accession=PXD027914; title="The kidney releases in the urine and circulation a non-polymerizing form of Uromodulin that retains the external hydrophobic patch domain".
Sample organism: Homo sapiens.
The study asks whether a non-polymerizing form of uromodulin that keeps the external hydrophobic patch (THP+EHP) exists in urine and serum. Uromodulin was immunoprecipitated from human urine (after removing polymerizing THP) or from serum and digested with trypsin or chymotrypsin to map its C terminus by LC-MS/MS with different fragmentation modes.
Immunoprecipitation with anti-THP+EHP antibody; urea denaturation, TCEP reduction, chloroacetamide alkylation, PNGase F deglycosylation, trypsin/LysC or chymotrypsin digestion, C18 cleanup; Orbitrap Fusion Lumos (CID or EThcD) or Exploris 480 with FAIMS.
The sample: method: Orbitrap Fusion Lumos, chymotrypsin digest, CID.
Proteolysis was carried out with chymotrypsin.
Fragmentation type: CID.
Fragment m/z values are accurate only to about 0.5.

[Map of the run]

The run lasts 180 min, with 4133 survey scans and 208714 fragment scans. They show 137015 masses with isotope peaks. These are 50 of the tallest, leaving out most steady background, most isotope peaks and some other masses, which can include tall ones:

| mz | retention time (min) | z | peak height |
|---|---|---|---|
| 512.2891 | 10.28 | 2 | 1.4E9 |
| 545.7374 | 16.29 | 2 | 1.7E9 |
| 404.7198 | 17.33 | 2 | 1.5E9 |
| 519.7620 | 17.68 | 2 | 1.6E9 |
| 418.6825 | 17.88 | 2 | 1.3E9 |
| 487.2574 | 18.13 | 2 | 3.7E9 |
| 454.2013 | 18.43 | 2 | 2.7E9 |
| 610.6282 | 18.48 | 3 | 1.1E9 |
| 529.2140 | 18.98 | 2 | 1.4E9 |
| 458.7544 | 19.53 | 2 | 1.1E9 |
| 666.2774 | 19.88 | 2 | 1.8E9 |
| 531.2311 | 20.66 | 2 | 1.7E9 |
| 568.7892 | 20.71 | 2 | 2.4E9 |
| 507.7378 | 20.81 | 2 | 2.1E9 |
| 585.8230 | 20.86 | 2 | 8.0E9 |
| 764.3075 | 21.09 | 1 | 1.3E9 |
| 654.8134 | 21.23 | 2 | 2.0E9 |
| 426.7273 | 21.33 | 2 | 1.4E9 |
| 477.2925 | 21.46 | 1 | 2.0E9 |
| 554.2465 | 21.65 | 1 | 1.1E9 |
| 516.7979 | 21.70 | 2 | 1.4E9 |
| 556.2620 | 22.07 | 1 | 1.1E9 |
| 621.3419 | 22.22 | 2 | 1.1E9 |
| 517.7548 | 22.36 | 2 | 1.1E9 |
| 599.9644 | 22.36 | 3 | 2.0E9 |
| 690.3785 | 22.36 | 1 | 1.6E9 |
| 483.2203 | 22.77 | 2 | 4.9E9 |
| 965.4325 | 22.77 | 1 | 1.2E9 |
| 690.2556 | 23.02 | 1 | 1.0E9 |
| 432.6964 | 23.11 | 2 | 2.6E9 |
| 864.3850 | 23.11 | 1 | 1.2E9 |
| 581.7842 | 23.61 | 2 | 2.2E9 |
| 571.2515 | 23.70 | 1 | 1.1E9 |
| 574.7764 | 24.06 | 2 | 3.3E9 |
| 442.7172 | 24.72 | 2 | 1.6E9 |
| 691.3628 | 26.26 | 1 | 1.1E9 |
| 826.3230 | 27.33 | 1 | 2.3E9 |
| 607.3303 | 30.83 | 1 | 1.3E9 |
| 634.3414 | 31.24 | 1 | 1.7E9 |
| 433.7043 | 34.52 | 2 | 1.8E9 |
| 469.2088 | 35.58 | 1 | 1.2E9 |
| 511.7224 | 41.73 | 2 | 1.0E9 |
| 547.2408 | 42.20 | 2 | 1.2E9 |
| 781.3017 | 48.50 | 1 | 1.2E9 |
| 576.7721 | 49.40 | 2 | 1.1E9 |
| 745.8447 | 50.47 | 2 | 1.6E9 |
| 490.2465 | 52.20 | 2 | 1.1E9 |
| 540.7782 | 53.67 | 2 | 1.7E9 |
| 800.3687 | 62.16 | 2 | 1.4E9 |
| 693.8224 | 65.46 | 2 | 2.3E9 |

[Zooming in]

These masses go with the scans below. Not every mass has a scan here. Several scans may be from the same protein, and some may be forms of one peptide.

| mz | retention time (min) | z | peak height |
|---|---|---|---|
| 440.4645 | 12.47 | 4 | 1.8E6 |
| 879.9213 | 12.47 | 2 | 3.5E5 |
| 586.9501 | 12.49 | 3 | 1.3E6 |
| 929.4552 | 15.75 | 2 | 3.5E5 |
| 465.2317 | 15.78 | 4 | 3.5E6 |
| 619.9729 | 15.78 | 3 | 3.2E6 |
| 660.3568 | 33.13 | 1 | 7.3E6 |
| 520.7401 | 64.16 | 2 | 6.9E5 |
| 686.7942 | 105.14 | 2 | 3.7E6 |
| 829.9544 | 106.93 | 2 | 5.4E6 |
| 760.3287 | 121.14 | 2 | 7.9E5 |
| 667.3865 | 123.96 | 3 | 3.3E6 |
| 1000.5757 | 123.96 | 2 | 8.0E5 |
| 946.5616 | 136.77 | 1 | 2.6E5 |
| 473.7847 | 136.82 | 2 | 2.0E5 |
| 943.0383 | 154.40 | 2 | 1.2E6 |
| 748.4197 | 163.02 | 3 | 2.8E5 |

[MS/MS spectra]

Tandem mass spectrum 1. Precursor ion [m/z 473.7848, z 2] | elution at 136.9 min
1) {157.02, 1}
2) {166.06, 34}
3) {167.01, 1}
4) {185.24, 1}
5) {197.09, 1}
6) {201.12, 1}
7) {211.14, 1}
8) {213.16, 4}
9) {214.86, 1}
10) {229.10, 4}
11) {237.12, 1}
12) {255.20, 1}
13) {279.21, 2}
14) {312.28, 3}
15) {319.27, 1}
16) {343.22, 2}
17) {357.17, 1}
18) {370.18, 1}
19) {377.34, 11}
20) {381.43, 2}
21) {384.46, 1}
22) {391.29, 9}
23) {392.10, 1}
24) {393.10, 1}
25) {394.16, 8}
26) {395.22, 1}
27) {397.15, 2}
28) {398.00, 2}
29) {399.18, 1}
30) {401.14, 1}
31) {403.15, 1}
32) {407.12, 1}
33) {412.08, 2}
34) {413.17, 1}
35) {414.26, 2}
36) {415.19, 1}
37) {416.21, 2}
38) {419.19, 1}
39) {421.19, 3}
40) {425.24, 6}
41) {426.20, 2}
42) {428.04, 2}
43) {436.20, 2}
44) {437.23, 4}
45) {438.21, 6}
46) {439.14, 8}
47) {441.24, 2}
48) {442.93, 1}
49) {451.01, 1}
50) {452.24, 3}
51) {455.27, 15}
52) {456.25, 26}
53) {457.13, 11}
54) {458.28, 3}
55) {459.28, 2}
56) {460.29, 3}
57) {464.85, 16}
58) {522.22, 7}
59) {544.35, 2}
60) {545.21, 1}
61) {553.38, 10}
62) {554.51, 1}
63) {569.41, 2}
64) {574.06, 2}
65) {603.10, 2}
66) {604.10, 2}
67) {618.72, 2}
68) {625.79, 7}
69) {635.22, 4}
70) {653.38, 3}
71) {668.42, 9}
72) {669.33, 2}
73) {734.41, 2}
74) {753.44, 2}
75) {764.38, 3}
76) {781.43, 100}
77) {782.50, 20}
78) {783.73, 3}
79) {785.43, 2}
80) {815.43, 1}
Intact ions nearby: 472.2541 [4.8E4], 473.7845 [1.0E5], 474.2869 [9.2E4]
Call: VIVIQDIF (0.99)
Source protein: Carboxymethylenebutenolidase homolog (CMBL, Q96DG6)
Identified fragments: 166.06 -> y1, 394.16 -> y3, 522.22 -> y4, 635.22 -> y5, 213.16 -> b2, 312.28 -> b3, 425.24 -> b4, 553.38 -> b5, 668.42 -> b6, 781.43 -> b7, 764.38 -> b7-NH3, 464.85 -> prec-H2O 2+, 395.22 -> y3 isotope, 426.20 -> b4 isotope, 554.51 -> b5 isotope, 669.33 -> b6 isotope, 782.50 -> b7 isotope

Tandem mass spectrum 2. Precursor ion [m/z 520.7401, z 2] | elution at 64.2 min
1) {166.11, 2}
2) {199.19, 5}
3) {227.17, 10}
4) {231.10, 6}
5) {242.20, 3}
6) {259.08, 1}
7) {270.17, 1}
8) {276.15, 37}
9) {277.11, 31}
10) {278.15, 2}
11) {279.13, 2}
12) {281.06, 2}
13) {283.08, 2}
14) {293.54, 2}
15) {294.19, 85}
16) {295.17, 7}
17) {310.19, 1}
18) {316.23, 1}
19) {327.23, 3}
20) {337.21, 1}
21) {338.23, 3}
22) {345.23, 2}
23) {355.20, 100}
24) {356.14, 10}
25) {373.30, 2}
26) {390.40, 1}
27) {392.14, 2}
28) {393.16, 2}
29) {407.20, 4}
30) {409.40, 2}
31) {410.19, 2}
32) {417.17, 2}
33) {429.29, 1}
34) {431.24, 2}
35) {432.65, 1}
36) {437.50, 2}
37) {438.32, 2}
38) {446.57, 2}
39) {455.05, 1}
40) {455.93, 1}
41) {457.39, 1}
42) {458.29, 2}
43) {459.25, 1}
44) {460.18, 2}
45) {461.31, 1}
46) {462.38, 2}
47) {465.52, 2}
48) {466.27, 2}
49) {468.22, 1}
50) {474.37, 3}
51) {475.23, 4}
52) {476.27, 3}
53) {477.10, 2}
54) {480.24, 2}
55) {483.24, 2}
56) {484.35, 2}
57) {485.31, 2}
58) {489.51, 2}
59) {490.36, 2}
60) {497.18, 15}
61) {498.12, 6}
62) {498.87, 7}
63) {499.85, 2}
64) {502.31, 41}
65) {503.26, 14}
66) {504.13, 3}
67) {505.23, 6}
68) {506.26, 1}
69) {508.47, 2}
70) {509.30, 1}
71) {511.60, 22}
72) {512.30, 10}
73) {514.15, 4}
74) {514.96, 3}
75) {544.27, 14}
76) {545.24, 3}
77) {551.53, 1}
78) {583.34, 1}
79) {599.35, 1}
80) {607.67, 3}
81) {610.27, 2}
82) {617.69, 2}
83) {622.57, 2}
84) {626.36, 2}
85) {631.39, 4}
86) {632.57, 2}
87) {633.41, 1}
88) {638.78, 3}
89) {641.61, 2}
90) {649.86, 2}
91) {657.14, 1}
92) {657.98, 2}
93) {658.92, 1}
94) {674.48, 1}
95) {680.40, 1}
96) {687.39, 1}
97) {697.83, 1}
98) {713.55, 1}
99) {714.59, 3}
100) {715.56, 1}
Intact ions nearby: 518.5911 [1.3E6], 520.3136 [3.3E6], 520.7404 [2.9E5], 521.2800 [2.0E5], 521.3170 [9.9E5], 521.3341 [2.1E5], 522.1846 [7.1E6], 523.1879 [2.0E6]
Call: unknown

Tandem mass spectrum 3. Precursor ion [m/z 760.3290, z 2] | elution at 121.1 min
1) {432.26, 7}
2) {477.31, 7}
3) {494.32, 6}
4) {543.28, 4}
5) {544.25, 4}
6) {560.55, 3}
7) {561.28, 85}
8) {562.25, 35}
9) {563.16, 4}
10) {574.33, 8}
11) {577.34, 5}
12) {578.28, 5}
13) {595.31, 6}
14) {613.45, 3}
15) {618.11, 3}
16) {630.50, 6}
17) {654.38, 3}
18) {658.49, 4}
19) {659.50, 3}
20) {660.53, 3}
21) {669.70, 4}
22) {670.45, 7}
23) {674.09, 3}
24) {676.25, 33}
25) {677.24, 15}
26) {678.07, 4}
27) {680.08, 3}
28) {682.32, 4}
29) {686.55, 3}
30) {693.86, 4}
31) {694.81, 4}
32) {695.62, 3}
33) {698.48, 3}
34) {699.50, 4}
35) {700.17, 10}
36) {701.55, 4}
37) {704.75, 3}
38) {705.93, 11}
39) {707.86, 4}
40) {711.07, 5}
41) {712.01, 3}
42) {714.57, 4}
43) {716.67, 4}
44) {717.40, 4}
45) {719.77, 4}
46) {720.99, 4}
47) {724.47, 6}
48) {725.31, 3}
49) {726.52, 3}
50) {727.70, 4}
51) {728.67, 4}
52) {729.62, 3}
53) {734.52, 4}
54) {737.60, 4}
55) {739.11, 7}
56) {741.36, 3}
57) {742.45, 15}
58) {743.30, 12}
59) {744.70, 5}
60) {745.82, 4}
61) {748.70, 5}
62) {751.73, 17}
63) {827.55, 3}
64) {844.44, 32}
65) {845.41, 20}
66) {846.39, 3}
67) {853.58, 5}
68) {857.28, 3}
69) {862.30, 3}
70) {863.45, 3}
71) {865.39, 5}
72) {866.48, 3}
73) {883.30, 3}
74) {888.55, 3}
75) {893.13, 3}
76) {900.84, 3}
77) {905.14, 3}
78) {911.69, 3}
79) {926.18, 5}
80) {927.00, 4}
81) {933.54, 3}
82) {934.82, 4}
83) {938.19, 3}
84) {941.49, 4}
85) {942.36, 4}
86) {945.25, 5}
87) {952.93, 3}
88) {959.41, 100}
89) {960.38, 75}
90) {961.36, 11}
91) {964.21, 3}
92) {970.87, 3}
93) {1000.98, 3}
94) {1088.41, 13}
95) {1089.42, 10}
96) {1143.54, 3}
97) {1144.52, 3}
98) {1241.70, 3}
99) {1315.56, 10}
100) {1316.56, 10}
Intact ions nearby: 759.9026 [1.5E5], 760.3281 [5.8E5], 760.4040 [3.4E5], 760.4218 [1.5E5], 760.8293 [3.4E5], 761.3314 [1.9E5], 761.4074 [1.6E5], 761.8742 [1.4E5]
Call: FVGQEPWDPSGDW (0.99)
Source protein: Carboxymethylenebutenolidase homolog (CMBL, Q96DG6)
Identified fragments: 676.25 -> y6, 862.30 -> y7, 959.41 -> y8, 1088.41 -> y9, 432.26 -> b4, 844.44 -> b7, 1143.54 -> b10, 1315.56 -> b12, 544.25 -> b5-NH3, 942.36 -> b8-NH3, 561.28 -> y5 or b5, 677.24 -> y6 isotope, 845.41 -> b7 isotope, 960.38 -> y8 isotope, 1089.42 -> y9 isotope, 1316.56 -> b12 isotope

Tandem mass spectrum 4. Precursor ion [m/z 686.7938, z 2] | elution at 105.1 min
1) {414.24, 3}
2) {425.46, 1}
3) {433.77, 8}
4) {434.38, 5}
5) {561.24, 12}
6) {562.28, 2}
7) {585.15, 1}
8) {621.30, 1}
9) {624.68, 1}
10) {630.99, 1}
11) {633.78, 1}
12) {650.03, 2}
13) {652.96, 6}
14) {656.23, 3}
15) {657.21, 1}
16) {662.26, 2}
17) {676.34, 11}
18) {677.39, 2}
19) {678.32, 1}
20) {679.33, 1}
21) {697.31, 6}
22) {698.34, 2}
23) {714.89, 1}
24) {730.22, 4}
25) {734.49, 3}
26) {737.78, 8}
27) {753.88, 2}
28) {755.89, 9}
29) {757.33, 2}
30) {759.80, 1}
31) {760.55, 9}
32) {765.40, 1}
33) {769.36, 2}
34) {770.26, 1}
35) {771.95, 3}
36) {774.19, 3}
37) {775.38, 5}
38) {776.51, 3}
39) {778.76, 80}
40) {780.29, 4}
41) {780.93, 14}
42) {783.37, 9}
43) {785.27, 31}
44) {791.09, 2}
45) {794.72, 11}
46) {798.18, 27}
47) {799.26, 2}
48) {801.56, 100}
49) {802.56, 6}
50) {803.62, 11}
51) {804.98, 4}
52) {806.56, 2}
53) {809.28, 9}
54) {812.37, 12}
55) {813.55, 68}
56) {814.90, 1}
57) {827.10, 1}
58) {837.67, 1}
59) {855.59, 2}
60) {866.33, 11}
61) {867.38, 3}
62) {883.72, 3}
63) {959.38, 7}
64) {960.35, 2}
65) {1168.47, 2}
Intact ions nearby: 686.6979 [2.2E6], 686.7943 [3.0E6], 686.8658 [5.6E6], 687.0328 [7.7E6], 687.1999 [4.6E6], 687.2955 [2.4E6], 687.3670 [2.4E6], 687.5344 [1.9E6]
Relative to scan 3, the neutral mass is about 147.07 Da lighter. Recurring here: scan 3's y6 and y8. Moved by the same mass: scan 3's b7 to 697.31 (b6 here), b12 to 1168.47 (b11 here).
Call: VGQEPWDPSGDW (0.55)
Source protein: Carboxymethylenebutenolidase homolog (CMBL, Q96DG6), if the peptide is right
Identified fragments: 561.24 -> y5, 676.34 -> y6, 959.38 -> y8, 414.24 -> b4, 697.31 -> b6, 812.37 -> b7, 1168.47 -> b11, 562.28 -> y5 isotope, 677.39 -> y6 isotope, 698.34 -> b6 isotope, 960.35 -> y8 isotope

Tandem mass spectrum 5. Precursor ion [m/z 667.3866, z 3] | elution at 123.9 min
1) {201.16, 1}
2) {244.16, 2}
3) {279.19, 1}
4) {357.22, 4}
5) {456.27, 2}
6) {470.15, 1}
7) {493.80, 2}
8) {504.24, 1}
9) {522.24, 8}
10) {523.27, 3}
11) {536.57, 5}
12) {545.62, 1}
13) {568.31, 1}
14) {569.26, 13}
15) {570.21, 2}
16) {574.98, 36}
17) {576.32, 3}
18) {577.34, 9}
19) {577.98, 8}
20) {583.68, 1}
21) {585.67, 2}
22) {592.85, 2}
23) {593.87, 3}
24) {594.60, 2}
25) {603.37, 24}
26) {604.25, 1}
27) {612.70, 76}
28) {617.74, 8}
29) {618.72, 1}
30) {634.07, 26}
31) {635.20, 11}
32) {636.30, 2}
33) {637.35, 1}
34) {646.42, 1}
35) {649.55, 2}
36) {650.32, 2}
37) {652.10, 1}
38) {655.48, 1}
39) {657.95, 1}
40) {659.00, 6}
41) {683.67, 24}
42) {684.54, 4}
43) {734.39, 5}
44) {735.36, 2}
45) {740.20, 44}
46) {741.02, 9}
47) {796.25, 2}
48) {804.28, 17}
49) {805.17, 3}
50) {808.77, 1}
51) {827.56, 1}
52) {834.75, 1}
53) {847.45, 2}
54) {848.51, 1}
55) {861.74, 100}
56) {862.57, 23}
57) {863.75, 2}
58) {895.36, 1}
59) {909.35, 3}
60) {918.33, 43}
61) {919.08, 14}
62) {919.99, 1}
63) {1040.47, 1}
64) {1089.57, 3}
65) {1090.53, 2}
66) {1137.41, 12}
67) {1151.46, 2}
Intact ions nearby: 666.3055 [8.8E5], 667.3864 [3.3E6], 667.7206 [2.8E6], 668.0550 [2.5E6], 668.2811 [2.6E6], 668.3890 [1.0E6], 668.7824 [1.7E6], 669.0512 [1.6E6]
Call: VTKSPVDAGKAVIVIQDIF (0.99)
Source protein: Carboxymethylenebutenolidase homolog (CMBL, Q96DG6)
Identified fragments: 522.24 -> y4, 734.39 -> y6, 847.45 -> y7, 577.34 -> b12 2+, 634.07 -> b13 2+, 683.67 -> b14 2+, 740.20 -> b15 2+, 493.80 -> b15 3+, 804.28 -> b16 2+, 861.74 -> b17 2+, 574.98 -> b17 3+, 918.33 -> b18 2+, 612.70 -> b18 3+, 523.27 -> y4 isotope, 735.36 -> y6 isotope, 848.51 -> y7 isotope

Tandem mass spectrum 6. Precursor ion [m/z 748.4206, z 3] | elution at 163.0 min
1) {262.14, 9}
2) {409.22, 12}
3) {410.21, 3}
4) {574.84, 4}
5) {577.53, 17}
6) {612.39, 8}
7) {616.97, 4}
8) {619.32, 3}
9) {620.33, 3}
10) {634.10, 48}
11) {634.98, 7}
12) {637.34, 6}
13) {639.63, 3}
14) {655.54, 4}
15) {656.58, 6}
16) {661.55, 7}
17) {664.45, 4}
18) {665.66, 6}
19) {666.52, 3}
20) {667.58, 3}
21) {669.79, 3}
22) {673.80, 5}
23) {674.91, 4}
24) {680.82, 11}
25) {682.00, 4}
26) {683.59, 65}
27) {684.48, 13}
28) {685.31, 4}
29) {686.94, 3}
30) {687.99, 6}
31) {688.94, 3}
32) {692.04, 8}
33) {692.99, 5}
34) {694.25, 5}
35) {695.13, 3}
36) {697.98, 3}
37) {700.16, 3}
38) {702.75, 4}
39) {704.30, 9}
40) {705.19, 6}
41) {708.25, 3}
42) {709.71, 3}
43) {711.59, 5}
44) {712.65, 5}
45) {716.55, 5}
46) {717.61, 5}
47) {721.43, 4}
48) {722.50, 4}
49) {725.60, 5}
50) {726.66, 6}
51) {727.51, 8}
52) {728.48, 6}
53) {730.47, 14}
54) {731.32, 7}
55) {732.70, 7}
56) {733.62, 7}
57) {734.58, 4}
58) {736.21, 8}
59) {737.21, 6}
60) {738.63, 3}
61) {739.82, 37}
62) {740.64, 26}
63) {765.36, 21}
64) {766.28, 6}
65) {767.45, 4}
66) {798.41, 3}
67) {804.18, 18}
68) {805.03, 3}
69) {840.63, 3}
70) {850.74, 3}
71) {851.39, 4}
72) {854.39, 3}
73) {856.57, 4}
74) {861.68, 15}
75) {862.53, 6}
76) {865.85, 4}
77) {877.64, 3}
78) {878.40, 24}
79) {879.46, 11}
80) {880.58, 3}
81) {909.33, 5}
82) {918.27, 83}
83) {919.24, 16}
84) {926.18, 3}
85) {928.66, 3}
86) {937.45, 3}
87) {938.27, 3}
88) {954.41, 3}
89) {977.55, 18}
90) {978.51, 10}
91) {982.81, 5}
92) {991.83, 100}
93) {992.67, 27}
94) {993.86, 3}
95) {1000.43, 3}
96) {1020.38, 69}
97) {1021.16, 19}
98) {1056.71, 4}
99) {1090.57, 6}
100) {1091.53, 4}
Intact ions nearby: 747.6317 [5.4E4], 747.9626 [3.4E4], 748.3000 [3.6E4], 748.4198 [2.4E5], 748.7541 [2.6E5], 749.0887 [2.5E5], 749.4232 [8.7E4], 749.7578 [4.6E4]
Compared with scan 5, the neutral mass is about 243.10 Da heavier. The peaks in common include that scan's b12 2+, b13 2+, b14 2+, b15 2+, b16 2+, b17 2+ and b18 2+. Shifted by that mass: scan 5's y4 to 765.36 (y6 here), y6 to 977.55 (y8 here), y7 to 1090.57 (y9 here).
Call: VTKSPVDAGKAVIVIQDIFGW (0.99)
Source protein: Carboxymethylenebutenolidase homolog (CMBL, Q96DG6)
Identified fragments: 262.14 -> y2, 409.22 -> y3, 637.34 -> y5, 765.36 -> y6, 878.40 -> y7, 977.55 -> y8, 1090.57 -> y9, 612.39 -> b6, 727.51 -> b7, 798.41 -> b8, 577.53 -> b12 2+, 634.10 -> b13 2+, 683.59 -> b14 2+, 739.82 -> b15 2+, 804.18 -> b16 2+, 861.68 -> b17 2+, 918.27 -> b18 2+, 991.83 -> b19 2+, 1020.38 -> b20 2+, 619.32 -> y5-H2O, 410.21 -> y3 isotope, 766.28 -> y6 isotope, 879.46 -> y7 isotope, 978.51 -> y8 isotope, 1091.53 -> y9 isotope

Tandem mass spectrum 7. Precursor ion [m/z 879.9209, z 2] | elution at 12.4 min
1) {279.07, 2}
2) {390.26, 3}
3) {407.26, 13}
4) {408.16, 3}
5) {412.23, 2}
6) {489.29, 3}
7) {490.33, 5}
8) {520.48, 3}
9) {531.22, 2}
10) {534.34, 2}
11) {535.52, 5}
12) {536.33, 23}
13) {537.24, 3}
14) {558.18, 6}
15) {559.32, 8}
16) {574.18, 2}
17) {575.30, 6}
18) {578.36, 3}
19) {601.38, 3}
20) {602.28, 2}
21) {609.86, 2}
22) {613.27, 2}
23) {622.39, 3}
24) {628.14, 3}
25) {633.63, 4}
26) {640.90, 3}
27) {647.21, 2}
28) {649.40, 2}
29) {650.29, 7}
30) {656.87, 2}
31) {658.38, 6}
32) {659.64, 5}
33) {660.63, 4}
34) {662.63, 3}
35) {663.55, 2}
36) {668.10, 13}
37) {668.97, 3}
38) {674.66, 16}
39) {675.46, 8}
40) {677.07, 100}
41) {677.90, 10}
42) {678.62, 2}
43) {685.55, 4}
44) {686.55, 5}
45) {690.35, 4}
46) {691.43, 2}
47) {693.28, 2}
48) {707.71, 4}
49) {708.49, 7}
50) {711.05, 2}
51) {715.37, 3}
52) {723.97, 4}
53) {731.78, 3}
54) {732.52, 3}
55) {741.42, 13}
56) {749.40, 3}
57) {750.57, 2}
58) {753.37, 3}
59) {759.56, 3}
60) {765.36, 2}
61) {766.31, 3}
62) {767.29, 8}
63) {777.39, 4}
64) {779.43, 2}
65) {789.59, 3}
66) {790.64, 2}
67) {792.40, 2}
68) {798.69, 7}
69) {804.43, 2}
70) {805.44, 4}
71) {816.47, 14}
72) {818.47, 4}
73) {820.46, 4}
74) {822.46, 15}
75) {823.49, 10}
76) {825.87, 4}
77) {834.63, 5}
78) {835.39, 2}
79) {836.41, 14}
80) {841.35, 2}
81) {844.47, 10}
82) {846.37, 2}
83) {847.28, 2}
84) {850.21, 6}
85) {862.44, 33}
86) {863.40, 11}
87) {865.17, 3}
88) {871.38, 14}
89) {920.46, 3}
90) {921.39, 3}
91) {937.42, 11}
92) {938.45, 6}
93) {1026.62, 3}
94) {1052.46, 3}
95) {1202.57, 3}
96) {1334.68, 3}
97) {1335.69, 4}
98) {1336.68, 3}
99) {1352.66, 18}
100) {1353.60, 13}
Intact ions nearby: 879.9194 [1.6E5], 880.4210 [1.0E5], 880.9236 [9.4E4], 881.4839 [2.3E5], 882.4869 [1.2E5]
Call: HRKREDC(cam)SPADKPY (0.99)
Source protein: Carboxymethylenebutenolidase homolog (CMBL, Q96DG6)
Identified fragments: 279.07 -> y2, 407.26 -> y3, 777.39 -> y7, 937.42 -> y8, 578.36 -> b4, 822.46 -> b6, 1352.66 -> b11, 677.07 -> b11 2+, 390.26 -> y3-NH3, 804.43 -> b6-H2O, 805.44 -> b6-NH3, 1334.68 -> b11-H2O, 1335.69 -> b11-NH3, 408.16 -> y3 isotope, 823.49 -> b6 isotope, 938.45 -> y8 isotope, 1336.68 -> b11-NH3 isotope, 1353.60 -> b11 isotope

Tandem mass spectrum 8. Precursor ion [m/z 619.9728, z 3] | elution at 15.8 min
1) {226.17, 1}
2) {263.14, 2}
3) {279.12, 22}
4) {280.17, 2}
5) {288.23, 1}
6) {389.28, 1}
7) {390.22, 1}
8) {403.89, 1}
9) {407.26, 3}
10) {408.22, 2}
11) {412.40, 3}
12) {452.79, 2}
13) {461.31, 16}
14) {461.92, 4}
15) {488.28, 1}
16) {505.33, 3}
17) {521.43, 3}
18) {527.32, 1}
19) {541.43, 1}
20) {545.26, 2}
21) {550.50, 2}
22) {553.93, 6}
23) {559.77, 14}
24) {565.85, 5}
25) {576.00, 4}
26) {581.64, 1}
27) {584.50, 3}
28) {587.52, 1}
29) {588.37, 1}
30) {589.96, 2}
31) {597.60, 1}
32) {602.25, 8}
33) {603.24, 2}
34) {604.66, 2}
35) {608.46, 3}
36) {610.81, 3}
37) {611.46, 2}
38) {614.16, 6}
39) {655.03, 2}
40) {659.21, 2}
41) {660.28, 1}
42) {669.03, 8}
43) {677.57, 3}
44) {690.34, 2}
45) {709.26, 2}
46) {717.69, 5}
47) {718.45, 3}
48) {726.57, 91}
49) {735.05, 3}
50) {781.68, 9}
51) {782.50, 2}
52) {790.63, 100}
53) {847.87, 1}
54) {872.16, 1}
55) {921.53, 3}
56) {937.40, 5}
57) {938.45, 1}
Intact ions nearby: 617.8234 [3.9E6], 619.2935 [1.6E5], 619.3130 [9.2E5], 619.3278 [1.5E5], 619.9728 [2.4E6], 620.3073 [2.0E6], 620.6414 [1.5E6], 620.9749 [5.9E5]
Relative to scan 7, the neutral mass is about 99.07 Da heavier. Shared peaks include scan 7's y2, y3 and y8. Moved by the same mass, divided by the ion's charge: that scan's b4 to 677.57 (b5 here), b6 to 921.53 (b7 here), b11 2+ to 726.57 (b12 2+ here).
Call: VHRKREDC(cam)SPADKPY (0.99)
Source protein: Carboxymethylenebutenolidase homolog (CMBL, Q96DG6)
Identified fragments: 279.12 -> y2, 407.26 -> y3, 937.40 -> y8, 521.43 -> b4, 677.57 -> b5, 921.53 -> b7, 461.31 -> b7 2+, 669.03 -> b11 2+, 726.57 -> b12 2+, 790.63 -> b13 2+, 559.77 -> b14 3+, 505.33 -> y4-NH3, 781.68 -> b13-H2O 2+, 938.45 -> y8 isotope

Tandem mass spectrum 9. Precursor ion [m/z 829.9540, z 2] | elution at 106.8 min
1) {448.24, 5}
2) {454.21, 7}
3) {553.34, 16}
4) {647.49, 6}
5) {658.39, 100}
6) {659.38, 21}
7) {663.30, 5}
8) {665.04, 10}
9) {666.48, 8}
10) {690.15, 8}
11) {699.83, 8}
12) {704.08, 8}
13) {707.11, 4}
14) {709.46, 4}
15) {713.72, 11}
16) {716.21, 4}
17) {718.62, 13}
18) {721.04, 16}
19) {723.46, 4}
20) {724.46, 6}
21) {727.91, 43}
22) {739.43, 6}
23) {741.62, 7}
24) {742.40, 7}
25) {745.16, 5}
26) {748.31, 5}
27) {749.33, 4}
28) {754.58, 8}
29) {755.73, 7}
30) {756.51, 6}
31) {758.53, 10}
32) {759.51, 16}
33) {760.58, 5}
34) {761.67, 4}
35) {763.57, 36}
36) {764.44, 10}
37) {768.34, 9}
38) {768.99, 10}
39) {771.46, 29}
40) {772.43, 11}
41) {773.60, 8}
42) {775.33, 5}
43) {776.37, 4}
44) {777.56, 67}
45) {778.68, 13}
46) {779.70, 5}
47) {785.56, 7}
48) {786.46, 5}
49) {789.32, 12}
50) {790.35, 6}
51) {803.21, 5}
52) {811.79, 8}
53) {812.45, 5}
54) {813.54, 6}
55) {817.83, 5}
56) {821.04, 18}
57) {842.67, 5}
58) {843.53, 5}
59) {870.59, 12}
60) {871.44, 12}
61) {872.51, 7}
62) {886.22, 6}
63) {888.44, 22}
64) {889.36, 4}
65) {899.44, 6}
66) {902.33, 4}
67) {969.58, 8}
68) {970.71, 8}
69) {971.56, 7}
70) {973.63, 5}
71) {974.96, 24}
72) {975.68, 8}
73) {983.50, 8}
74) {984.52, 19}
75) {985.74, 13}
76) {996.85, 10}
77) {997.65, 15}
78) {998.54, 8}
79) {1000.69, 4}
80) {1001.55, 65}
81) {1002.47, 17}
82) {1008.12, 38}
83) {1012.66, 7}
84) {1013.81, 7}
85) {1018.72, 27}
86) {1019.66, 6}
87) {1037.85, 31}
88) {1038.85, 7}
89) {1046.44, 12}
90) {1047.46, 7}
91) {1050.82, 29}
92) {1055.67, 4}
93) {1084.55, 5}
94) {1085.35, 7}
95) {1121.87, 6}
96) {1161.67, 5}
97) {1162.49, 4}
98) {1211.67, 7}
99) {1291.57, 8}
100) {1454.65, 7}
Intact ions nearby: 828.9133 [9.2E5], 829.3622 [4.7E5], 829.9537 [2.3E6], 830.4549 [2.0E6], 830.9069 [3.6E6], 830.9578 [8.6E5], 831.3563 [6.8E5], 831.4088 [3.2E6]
Call: IFAENDVVIPLKDVS (0.99)
Source protein: Carboxymethylenebutenolidase homolog (CMBL, Q96DG6)
Identified fragments: 448.24 -> y4, 658.39 -> y6, 771.46 -> y7, 870.59 -> y8, 969.58 -> y9, 1084.55 -> y10, 789.32 -> b7, 888.44 -> b8, 1001.55 -> b9, 1211.67 -> b11, 727.91 -> b13 2+, 777.56 -> b14 2+, 983.50 -> b9-H2O, 984.52 -> b9-NH3, 821.04 -> prec-H2O 2+, 659.38 -> y6 isotope, 772.43 -> y7 isotope, 790.35 -> b7 isotope, 889.36 -> b8 isotope, 1002.47 -> b9 isotope

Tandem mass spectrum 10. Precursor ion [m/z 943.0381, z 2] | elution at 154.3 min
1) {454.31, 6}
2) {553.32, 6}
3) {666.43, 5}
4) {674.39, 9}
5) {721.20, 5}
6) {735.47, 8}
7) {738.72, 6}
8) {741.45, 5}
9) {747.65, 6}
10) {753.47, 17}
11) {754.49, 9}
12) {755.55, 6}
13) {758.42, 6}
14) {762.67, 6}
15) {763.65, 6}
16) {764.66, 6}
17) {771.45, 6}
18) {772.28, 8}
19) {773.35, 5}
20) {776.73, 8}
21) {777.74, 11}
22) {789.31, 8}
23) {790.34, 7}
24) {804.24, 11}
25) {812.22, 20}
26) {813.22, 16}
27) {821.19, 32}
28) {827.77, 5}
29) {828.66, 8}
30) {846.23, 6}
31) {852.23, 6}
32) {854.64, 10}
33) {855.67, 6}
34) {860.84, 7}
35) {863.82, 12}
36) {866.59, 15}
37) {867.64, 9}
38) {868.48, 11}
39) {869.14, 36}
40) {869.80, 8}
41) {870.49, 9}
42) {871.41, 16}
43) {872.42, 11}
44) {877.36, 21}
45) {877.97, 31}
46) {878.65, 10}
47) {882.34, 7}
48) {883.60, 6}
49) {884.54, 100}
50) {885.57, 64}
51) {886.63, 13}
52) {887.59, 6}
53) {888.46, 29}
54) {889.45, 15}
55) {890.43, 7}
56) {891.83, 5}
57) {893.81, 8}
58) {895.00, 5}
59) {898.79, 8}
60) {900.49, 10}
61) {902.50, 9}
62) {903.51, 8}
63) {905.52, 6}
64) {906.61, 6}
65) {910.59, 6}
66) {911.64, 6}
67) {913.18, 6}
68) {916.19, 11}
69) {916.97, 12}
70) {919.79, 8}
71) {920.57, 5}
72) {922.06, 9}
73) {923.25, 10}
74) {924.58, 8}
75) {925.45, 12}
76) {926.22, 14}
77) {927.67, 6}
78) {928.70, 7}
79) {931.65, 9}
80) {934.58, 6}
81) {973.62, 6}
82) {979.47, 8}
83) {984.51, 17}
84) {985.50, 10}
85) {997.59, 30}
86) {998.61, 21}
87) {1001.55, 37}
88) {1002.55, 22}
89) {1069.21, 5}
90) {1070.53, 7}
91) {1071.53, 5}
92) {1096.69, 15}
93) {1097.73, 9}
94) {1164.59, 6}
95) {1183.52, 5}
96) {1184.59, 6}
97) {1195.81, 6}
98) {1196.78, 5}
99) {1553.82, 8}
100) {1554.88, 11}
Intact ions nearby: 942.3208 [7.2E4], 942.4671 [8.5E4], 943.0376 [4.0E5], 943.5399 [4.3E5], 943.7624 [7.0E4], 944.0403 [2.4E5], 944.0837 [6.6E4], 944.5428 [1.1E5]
Against scan 9, the neutral mass is about 226.17 Da heavier. Recurring here: scan 9's b7, b8 and b9. Shifted by that mass: scan 9's y4 to 674.39 (y6 here), y6 to 884.54 (y8 here), y7 to 997.59 (y9 here), y8 to 1096.69 (y10 here), y9 to 1195.81 (y11 here).
Call: IFAENDVVIPLKDVSLL (0.99)
Source protein: Carboxymethylenebutenolidase homolog (CMBL, Q96DG6)
Identified fragments: 674.39 -> y6, 884.54 -> y8, 997.59 -> y9, 1096.69 -> y10, 1195.81 -> y11, 789.31 -> b7, 888.46 -> b8, 1001.55 -> b9, 821.19 -> b15 2+, 771.45 -> b7-H2O, 772.28 -> b7-NH3, 870.49 -> b8-H2O, 871.41 -> b8-NH3, 984.51 -> b9-NH3, 777.74 -> y14 2+ or b14 2+, 877.97 -> b16 2+ or y16-H2O 2+, 1553.82 -> b14 or y14, 773.35 -> b7-NH3 isotope, 872.42 -> b8-NH3 isotope, 885.57 -> y8 isotope, 889.45 -> b8 isotope, 985.50 -> b9-NH3 isotope, 998.61 -> y9 isotope, 1002.55 -> b9 isotope, 1097.73 -> y10 isotope, 1196.78 -> y11 isotope

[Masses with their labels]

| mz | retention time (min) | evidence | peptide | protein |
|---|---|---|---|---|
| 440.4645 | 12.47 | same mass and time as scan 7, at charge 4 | HRKREDC(cam)SPADKPY | CMBL |
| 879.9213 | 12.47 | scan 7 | HRKREDC(cam)SPADKPY | CMBL |
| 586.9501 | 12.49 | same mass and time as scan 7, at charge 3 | HRKREDC(cam)SPADKPY | CMBL |
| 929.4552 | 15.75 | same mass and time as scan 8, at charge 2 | VHRKREDC(cam)SPADKPY | CMBL |
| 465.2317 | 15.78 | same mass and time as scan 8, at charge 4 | VHRKREDC(cam)SPADKPY | CMBL |
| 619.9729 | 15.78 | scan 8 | VHRKREDC(cam)SPADKPY | CMBL |
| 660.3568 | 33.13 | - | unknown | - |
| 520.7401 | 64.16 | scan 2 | unknown | - |
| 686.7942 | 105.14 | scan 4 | VGQEPWDPSGDW (uncertain) | CMBL, if the peptide is right |
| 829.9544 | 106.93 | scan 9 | IFAENDVVIPLKDVS | CMBL |
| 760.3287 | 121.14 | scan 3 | FVGQEPWDPSGDW | CMBL |
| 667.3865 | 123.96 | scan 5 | VTKSPVDAGKAVIVIQDIF | CMBL |
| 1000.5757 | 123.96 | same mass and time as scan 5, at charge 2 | VTKSPVDAGKAVIVIQDIF | CMBL |
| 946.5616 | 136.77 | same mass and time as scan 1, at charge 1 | VIVIQDIF | CMBL |
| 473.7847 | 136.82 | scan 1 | VIVIQDIF | CMBL |
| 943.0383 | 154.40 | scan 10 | IFAENDVVIPLKDVSLL | CMBL |
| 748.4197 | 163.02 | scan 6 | VTKSPVDAGKAVIVIQDIFGW | CMBL |

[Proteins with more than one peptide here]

- Scans 1, 3, 5, 6, 7, 8, 9 and 10: 8 peptides of Carboxymethylenebutenolidase homolog (CMBL, Q96DG6). These scans cover residues 34-54, 79-91, 174-190 and 215-229 of its 245 residues. Scan 4 may belong here too.